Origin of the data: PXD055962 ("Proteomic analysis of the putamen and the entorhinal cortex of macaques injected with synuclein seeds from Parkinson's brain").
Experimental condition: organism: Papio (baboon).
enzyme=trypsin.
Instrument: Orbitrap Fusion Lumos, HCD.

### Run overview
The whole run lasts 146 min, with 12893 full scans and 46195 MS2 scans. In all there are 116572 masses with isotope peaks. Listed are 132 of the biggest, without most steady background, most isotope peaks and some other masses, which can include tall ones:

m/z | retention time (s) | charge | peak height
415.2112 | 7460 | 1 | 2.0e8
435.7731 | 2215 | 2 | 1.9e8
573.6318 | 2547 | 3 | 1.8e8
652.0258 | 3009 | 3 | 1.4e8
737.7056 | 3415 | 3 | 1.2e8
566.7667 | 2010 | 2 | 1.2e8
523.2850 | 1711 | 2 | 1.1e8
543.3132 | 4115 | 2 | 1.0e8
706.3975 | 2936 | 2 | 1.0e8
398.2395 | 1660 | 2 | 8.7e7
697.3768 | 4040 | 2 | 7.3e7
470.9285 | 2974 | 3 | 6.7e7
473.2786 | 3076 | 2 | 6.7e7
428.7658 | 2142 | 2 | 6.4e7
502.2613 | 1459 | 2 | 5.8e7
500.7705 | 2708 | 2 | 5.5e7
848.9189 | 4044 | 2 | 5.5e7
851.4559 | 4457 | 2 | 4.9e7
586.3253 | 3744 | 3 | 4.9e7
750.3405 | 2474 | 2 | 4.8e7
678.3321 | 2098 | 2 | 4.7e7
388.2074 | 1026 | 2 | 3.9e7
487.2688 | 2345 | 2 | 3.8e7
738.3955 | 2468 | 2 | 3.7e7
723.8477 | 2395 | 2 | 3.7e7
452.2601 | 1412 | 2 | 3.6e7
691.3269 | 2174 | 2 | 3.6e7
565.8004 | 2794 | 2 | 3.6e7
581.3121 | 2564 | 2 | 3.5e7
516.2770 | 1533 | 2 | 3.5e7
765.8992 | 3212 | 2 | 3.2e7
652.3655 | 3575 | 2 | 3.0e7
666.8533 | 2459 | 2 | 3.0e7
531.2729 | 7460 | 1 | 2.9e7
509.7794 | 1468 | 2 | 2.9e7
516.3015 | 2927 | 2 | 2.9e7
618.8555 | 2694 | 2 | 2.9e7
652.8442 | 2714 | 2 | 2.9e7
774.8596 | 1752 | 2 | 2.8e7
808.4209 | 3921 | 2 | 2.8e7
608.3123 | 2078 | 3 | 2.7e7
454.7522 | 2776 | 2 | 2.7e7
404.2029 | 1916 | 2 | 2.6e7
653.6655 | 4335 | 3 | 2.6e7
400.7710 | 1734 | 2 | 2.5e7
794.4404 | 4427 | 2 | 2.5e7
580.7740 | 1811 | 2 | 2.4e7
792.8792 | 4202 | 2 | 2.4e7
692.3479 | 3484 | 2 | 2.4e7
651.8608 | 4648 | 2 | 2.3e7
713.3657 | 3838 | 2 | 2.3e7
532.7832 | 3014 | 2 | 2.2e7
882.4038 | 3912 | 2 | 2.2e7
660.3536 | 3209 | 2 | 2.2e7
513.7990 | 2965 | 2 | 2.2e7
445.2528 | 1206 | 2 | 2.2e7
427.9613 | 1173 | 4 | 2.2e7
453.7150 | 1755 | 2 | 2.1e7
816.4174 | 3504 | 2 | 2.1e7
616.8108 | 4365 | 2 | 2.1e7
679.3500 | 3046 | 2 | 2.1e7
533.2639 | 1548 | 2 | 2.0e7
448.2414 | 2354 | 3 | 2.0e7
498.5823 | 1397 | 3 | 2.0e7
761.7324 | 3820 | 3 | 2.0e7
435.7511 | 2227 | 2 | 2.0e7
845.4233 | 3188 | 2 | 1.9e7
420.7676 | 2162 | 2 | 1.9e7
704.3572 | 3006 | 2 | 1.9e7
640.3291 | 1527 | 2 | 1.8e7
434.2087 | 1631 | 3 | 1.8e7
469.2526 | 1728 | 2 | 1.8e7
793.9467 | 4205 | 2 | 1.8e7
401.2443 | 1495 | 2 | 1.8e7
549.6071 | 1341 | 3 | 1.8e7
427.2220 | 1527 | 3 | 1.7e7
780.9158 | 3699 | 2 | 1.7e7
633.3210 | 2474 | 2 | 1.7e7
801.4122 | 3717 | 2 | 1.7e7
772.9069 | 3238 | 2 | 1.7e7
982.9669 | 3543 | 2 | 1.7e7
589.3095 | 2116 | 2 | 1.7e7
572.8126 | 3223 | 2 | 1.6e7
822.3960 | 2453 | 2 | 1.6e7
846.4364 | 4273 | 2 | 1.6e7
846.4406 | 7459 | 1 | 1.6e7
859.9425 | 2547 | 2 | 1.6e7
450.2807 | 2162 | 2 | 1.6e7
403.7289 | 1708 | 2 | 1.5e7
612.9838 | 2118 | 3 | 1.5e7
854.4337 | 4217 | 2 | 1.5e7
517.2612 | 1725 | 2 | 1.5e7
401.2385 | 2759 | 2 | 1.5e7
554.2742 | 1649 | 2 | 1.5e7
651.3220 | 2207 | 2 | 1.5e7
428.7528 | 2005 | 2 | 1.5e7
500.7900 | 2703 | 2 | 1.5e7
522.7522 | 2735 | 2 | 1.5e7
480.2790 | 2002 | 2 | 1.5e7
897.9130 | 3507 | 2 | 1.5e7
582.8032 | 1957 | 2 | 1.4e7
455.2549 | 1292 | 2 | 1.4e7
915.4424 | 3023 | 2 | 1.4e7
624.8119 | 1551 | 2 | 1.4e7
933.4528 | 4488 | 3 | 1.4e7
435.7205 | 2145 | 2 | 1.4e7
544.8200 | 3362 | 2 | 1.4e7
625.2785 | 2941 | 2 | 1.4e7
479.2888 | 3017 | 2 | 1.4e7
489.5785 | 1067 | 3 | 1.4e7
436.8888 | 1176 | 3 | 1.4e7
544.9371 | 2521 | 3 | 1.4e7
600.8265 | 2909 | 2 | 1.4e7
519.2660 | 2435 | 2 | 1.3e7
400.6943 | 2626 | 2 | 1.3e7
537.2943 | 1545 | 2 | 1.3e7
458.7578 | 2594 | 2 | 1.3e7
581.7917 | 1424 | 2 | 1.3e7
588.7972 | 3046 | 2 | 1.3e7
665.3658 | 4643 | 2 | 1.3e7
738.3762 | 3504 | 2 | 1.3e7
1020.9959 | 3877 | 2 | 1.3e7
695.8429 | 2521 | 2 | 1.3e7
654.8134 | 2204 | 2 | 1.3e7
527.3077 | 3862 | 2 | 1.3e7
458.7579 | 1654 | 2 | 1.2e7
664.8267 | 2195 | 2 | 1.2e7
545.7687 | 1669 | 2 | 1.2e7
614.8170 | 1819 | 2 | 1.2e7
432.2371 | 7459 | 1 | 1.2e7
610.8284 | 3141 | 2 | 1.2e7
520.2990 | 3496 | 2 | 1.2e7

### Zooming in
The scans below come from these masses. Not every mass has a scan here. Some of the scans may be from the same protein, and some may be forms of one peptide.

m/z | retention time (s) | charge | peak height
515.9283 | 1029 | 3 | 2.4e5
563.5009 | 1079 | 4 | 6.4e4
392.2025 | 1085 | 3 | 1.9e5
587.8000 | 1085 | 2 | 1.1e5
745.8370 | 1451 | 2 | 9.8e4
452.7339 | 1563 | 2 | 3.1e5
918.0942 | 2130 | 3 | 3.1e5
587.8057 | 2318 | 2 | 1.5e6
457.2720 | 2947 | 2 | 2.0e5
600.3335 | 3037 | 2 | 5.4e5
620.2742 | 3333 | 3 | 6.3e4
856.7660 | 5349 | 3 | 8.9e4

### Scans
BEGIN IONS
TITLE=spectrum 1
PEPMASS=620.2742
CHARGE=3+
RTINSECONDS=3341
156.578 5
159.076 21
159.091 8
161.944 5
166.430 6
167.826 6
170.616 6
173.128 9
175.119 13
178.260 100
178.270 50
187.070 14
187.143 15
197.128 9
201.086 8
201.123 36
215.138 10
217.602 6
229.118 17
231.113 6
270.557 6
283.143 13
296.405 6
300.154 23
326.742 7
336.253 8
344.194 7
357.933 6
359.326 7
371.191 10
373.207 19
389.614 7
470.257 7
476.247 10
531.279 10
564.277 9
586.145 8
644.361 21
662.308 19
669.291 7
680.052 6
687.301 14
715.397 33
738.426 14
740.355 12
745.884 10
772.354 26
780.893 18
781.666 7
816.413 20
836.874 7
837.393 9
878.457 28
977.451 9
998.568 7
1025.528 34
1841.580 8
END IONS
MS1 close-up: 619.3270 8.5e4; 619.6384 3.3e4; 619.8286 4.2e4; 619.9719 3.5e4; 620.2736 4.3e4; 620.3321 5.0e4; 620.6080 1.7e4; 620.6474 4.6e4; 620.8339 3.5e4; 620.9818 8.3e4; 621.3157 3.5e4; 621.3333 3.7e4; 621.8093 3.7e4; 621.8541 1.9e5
Fragment assignments:
  175.119 y(1) +R
  564.277 y(4) +M[Oxidation]EL
  687.301 y(11)++
  772.354 y(13)++ +GL
  836.874 y(14)++ +E
  187.070 b(2) +DA
  740.355 y(13)-CH4SO++
  159.076 a(2)
Top hit: DAEGLDEIDHAEM[Oxidation]ELR (confidence 90%)
From: Calcium-transporting ATPase (ATP2B4, A0A096MSR2, Papio anubis)

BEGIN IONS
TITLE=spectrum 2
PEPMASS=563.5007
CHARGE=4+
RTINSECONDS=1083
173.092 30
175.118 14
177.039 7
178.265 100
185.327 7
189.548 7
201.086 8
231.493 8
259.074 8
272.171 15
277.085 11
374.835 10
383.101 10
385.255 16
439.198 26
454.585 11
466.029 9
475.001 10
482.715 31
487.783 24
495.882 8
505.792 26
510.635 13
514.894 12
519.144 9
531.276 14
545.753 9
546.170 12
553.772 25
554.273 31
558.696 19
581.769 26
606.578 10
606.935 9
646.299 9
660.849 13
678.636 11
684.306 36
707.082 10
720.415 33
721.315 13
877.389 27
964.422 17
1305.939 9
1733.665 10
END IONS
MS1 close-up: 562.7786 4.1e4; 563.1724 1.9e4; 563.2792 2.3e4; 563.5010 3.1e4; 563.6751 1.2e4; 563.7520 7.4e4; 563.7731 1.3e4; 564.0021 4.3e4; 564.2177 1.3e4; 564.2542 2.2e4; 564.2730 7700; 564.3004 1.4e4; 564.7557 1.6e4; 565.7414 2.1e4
Fragment assignments:
  175.118 y(1) +R
  877.389 y(7)
  439.198 y(7)++
  964.422 y(8) +S
  482.715 y(8)++
  684.306 y(18)+++
  201.086 b(2) +AE
  173.092 a(2)
Top hit: AEDAENEKETAVSPEDHSHR (confidence 60%); else anything else (confidence 40%)
From: SPARC-like protein 1 (SPARCL1, A0A2I3LC44, Papio anubis), if the peptide is right

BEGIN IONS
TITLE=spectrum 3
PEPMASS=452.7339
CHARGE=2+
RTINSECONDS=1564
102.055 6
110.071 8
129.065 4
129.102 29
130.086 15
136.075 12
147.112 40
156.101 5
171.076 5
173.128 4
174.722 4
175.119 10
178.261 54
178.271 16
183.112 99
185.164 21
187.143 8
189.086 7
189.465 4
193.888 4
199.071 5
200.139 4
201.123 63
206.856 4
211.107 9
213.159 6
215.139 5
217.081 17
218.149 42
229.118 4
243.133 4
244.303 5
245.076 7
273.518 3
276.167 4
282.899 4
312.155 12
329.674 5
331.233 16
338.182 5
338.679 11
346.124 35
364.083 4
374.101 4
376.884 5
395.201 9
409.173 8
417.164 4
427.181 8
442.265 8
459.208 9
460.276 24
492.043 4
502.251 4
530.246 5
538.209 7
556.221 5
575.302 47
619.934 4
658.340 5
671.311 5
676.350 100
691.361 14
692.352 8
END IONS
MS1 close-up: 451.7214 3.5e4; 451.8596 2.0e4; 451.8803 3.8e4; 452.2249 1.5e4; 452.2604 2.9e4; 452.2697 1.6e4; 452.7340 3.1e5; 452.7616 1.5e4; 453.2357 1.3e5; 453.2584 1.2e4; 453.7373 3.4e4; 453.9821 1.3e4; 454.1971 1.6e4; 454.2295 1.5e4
Fragment assignments:
  147.112 y(1) +K
  218.149 y(2) +A
  331.233 y(3) +I
  460.276 y(4) +E
  575.302 y(5) +D
  676.350 y(6) +T
  338.679 y(6)++
  229.118 b(2) +EV
  129.102 y(1)-H2O
  130.086 y(1)-NH3
  200.139 y(2)-H2O
  442.265 y(4)-H2O
  658.340 y(6)-H2O
  329.674 y(6)-H2O++
  211.107 b(2)-H2O
  312.155 b(3)-H2O
  427.181 b(4)-H2O
  556.221 b(5)-H2O
  102.055 a(1)
  201.123 a(2)
  189.086 TD-CO internal
  199.071 TD-H2O internal
  215.139 EI-CO internal
  217.081 TD internal
  243.133 EI internal
  245.076 DE internal
  346.124 TDE internal
  459.208 TDEI internal
Top hit: EVTDEIAK (confidence 99%)
From: Tryptophan--tRNA ligase, cytoplasmic (WARS1, A0A096NJR9, Papio anubis)

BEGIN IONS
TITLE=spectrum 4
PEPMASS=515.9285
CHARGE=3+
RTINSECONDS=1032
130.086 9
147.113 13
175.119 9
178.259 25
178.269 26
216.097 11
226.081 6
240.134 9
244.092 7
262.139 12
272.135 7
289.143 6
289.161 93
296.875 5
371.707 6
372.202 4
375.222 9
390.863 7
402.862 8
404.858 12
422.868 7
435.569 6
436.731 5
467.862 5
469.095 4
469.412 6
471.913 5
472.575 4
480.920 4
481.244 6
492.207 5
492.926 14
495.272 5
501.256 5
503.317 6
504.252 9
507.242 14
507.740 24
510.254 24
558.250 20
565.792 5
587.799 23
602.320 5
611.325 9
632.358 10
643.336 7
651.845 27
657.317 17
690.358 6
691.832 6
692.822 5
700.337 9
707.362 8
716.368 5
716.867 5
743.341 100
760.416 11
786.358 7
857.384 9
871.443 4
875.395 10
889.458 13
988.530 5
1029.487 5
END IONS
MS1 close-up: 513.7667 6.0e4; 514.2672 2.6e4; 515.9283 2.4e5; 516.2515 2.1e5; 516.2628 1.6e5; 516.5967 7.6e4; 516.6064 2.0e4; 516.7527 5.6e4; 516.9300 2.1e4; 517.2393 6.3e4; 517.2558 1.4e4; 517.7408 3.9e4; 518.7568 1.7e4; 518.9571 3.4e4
Fragment assignments:
  147.113 y(1) +K
  262.139 y(2) +D
  375.222 y(3) +L
  503.317 y(4) +K
  632.358 y(5) +E
  760.416 y(6) +Q
  889.458 y(7) +E
  988.530 y(8) +V
  587.799 y(10)++ +GE
  651.845 y(11)++ +K
  716.368 y(12)++ +E
  244.092 b(2) +NE
  558.250 b(5) +KGE
  657.317 b(6) +V
  786.358 b(7) +E
  700.337 b(12)++
  130.086 y(1)-NH3
  371.707 y(6)-H2O++
  372.202 y(6)-NH3++
  871.443 y(7)-H2O
  643.336 y(11)-NH3++
  707.362 y(12)-H2O++
  226.081 b(2)-H2O
  216.097 a(2)
  510.254 prec-NH3+++
  716.867 y(12)++ M+1
Top hit: NEKGEVEQEKLDK (confidence 99%)
From: Calcium-transporting ATPase (ATP2B4, A0A096MSR2, Papio anubis)

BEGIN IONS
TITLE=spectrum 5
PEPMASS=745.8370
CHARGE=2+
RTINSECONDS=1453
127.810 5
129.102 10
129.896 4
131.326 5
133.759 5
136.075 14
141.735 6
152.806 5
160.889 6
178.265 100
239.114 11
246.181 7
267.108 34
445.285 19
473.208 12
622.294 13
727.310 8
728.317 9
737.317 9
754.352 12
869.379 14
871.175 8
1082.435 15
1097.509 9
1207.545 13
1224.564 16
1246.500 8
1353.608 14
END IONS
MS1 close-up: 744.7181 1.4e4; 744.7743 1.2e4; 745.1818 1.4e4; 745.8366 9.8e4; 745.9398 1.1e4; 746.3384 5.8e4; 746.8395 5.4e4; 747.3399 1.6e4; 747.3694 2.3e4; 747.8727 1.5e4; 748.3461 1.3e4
Fragment assignments:
  246.181 y(2) +VK
  754.352 y(7)
  869.379 y(8) +D
  1224.564 y(11) +QNI
  1353.608 y(12) +E
  267.108 b(2) +HE
  622.294 b(5) +QNI
  737.317 b(6) +D
  1082.435 b(10)
  129.102 y(1)-H2O
  1207.545 y(11)-NH3
  239.114 a(2)
  136.075 immonium Y
Top hit: HEQNIDC[Propionamide]GGGYVK (confidence 70%); else anything else (confidence 30%)
From: Calreticulin (CALR, A0A0A0MUC4, Papio anubis), if the peptide is right

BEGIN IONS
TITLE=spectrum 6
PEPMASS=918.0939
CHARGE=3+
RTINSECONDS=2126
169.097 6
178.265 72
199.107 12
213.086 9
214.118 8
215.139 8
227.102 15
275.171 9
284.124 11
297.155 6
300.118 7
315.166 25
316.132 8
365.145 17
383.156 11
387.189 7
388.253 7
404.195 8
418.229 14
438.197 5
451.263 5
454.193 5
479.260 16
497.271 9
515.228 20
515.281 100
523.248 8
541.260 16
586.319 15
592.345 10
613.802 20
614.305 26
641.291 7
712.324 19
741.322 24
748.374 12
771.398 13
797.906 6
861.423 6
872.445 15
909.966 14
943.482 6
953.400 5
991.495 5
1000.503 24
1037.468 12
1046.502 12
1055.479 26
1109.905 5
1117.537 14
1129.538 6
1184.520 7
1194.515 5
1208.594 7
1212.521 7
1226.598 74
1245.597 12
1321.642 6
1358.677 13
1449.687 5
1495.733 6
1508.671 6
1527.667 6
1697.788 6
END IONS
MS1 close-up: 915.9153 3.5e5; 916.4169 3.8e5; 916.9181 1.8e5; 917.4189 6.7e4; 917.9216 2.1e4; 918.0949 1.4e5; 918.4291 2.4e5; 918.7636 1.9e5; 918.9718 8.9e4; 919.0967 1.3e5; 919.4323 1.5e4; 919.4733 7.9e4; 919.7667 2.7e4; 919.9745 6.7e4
Fragment assignments:
  418.229 y(4)
  515.281 y(5) +P
  586.319 y(6) +A
  771.398 y(8) +GQ
  872.445 y(9) +T
  943.482 y(10) +A
  1000.503 y(11) +G
  1129.538 y(12) +E
  1226.598 y(13) +P
  613.802 y(13)++
  1697.788 y(18)
  214.118 b(3) +AAA
  315.166 b(4) +T
  541.260 b(6) +PE
  1055.479 b(11)
  497.271 y(5)-H2O
  1208.594 y(13)-H2O
  297.155 b(4)-H2O
  523.248 b(6)-H2O
  1037.468 b(11)-H2O
  1508.671 b(16)-H2O
  169.097 PA internal
  199.107 TP internal
  213.086 PD internal
  227.102 PE internal
  284.124 PEG internal
  300.118 PDS internal
  316.132 PAM[Oxidation] internal
  515.228 PAM[Oxidation]AQ internal
  614.305 y(13)++ M+1
Top hit: AAATPEPAM[Oxidation]AQPDSTAPEGATGQAPPSSK (confidence 90%)
From: CaM kinase-like vesicle-associated protein (CAMKV, A0A096NBQ4, Papio anubis)

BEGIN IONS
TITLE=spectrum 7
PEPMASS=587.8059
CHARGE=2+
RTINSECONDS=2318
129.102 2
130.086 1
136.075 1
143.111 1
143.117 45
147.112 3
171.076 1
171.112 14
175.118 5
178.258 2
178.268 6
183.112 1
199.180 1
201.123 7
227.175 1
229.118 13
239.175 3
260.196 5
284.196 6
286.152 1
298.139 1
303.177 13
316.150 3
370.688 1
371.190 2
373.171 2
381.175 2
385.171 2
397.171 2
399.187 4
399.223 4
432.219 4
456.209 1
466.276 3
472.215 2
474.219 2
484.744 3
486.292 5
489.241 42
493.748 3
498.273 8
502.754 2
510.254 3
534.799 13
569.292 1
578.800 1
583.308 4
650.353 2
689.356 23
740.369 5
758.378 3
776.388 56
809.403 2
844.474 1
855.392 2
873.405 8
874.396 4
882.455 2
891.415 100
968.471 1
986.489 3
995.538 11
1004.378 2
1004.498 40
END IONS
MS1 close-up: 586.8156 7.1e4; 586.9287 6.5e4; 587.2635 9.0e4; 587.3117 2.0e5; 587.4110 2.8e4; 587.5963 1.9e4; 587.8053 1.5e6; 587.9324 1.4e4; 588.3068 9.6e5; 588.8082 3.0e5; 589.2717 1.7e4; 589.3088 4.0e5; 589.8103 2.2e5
Fragment assignments:
  175.118 y(1) +R
  303.177 y(2) +Q
  432.219 y(3) +E
  489.241 y(4) +G
  689.356 y(6) +TV
  776.388 y(7) +S
  891.415 y(8) +D
  1004.498 y(9) +I
  502.754 y(9)++
  171.112 b(2) +GI
  284.196 b(3) +I
  399.223 b(4) +D
  286.152 y(2)-NH3
  472.215 y(4)-NH3
  758.378 y(7)-H2O
  873.405 y(8)-H2O
  874.396 y(8)-NH3
  986.489 y(9)-H2O
  493.748 y(9)-H2O++
  569.292 b(6)-H2O
  143.117 a(2)
  578.800 prec-H2O++
  183.112 TV-H2O internal
  199.180 II-CO internal
  201.123 TV internal
  227.175 II internal
  229.118 ID internal
  298.139 IDS-H2O internal
  316.150 IDS internal
Top hit: GIIDSTVGEQR (confidence 99%)
From: Calcium-transporting ATPase (ATP2B4, A0A096MSR2, Papio anubis)

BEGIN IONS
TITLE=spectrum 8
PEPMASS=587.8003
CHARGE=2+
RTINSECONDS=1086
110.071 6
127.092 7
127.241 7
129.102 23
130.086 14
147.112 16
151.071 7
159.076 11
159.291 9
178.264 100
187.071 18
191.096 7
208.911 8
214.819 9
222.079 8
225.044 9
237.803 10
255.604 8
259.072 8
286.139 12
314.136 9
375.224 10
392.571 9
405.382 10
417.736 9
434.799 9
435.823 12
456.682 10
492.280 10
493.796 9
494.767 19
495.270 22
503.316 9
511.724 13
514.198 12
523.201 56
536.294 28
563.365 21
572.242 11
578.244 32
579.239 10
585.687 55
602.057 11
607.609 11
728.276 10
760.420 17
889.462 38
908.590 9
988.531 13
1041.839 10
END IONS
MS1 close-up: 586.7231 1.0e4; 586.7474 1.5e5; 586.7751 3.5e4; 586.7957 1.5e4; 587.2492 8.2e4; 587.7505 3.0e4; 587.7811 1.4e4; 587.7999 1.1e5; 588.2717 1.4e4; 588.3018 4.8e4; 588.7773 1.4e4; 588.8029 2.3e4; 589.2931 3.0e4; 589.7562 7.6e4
Compared with scan 4, the neutral mass is about 371.18 Da lighter. Recurring here: scan 4's y(1), y(3), y(4), y(6), y(7) and y(8). Shifted by that mass: scan 4's b(5) to 187.071 (b(2) here), b(6) to 286.139 (b(3) here).
Fragment assignments:
  147.112 y(1) +K
  375.224 y(3) +LD
  503.316 y(4) +K
  760.420 y(6) +QE
  889.462 y(7) +E
  988.531 y(8) +V
  494.767 y(8)++
  187.071 b(2) +GE
  286.139 b(3) +V
  129.102 y(1)-H2O
  130.086 y(1)-NH3
  159.076 a(2)
  495.270 y(8)++ M+1
Top hit: GEVEQEKLDK (confidence 99%)
From: Calcium-transporting ATPase (ATP2B4, A0A096MSR2, Papio anubis)

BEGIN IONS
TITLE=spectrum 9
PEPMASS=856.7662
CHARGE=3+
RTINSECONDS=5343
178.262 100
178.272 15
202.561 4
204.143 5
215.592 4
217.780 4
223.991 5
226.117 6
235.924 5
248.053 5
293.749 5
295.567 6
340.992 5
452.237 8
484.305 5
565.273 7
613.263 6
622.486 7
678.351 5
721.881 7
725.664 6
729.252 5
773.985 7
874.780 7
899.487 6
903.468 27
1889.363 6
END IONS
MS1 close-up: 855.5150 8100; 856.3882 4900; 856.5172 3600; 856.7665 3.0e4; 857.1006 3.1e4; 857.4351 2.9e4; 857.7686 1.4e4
Fragment assignments:
  565.273 y(4)
  678.351 y(5) +I
  903.468 y(7) +PQ
  452.237 y(7)++
  899.487 b(9)
Top hit: ISFPAIQAAPSFSNSFPQIFQDR (confidence 60%); else anything else (confidence 40%)
From: Tryptophan--tRNA ligase, cytoplasmic (WARS1, A0A096NJR9, Papio anubis), if the peptide is right

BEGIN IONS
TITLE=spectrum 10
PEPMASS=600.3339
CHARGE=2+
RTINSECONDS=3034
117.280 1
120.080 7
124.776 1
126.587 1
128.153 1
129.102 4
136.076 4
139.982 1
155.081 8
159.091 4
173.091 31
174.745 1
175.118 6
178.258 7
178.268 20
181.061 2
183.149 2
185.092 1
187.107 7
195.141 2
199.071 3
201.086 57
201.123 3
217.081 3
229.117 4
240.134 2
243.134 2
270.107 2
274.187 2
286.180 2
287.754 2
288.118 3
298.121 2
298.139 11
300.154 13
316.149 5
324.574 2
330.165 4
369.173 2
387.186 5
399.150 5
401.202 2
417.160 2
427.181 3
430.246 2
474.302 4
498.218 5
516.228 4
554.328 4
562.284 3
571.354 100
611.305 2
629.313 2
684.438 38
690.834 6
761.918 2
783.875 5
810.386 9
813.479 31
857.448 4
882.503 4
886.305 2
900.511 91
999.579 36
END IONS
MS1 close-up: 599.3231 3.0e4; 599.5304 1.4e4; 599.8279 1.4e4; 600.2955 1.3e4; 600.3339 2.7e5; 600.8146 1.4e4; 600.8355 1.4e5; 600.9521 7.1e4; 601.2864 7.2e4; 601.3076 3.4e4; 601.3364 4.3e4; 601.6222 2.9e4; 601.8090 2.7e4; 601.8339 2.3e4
Fragment assignments:
  175.118 y(1) +R
  274.187 y(2) +V
  474.302 y(4) +SI
  571.354 y(5) +P
  286.180 y(5)++
  684.438 y(6) +L
  813.479 y(7) +E
  900.511 y(8) +S
  999.579 y(9) +V
  201.086 b(2) +AE
  300.154 b(3) +V
  387.186 b(4) +S
  516.228 b(5) +E
  629.313 b(6) +L
  554.328 y(5)-NH3
  882.503 y(8)-H2O
  369.173 b(4)-H2O
  498.218 b(5)-H2O
  611.305 b(6)-H2O
  173.091 a(2)
  185.092 PS internal
  187.107 VS internal
  199.071 SE-H2O internal
  201.123 SI internal
  217.081 SE internal
  229.117 EV internal
  243.134 EL internal
  298.139 EVS-H2O internal
  316.149 EVS internal
  330.165 SEL internal
Top hit: AEVSELPSIVR (confidence 99%)
From: Glycine--tRNA ligase (GARS1, A0A096NXT2, Papio anubis)

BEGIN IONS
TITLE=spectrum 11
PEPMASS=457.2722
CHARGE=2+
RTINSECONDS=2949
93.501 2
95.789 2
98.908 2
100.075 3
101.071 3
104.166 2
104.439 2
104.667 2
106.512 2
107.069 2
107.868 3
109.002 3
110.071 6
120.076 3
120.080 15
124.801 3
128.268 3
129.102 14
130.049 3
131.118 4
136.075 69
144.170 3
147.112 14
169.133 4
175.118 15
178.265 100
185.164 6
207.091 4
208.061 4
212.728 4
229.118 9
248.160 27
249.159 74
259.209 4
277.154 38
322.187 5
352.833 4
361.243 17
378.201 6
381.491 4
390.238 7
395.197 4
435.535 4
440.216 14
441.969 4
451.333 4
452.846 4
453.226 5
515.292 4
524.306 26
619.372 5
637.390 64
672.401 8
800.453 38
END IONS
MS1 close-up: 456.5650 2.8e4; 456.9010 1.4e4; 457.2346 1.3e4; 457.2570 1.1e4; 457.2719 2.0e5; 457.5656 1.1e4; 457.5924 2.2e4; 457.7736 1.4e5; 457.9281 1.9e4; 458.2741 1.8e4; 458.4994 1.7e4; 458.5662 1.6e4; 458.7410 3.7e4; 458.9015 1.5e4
Fragment assignments:
  147.112 y(1) +K
  248.160 y(2) +T
  361.243 y(3) +L
  524.306 y(4) +Y
  637.390 y(5) +L
  800.453 y(6) +Y
  277.154 b(2) +IY
  390.238 b(3) +L
  129.102 y(1)-H2O
  249.159 a(2)
  378.201 YLT internal
  440.216 YLY internal
  136.075 immonium Y
Top hit: IYLYLTK (confidence 95%)
From: Glycine--tRNA ligase (GARS1, A0A096NXT2, Papio anubis)

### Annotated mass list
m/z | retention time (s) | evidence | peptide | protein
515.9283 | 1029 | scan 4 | NEKGEVEQEKLDK | ATP2B4
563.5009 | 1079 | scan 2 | AEDAENEKETAVSPEDHSHR (uncertain) | SPARCL1, if the peptide is right
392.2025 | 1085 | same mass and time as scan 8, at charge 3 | GEVEQEKLDK | ATP2B4
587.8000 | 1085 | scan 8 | GEVEQEKLDK | ATP2B4
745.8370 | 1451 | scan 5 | HEQNIDC[Propionamide]GGGYVK (uncertain) | CALR, if the peptide is right
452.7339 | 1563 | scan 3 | EVTDEIAK | WARS1
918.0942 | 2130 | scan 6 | AAATPEPAM[Oxidation]AQPDSTAPEGATGQAPPSSK | CAMKV
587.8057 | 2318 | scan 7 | GIIDSTVGEQR | ATP2B4
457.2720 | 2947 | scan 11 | IYLYLTK | GARS1
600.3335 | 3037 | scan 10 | AEVSELPSIVR | GARS1
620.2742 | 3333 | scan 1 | DAEGLDEIDHAEM[Oxidation]ELR | ATP2B4
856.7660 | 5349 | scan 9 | ISFPAIQAAPSFSNSFPQIFQDR (uncertain) | WARS1, if the peptide is right

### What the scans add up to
- Scans 1, 4, 7 and 8: 4 peptides of Calcium-transporting ATPase (ATP2B4, A0A096MSR2, Papio anubis). These scans cover residues 733-745, 767-777 and 1072-1087 of its 1170 residues.
- Scans 10 and 11: 2 peptides of Glycine--tRNA ligase (GARS1, A0A096NXT2, Papio anubis). These scans cover residues 412-418 and 696-706 of its 843 residues.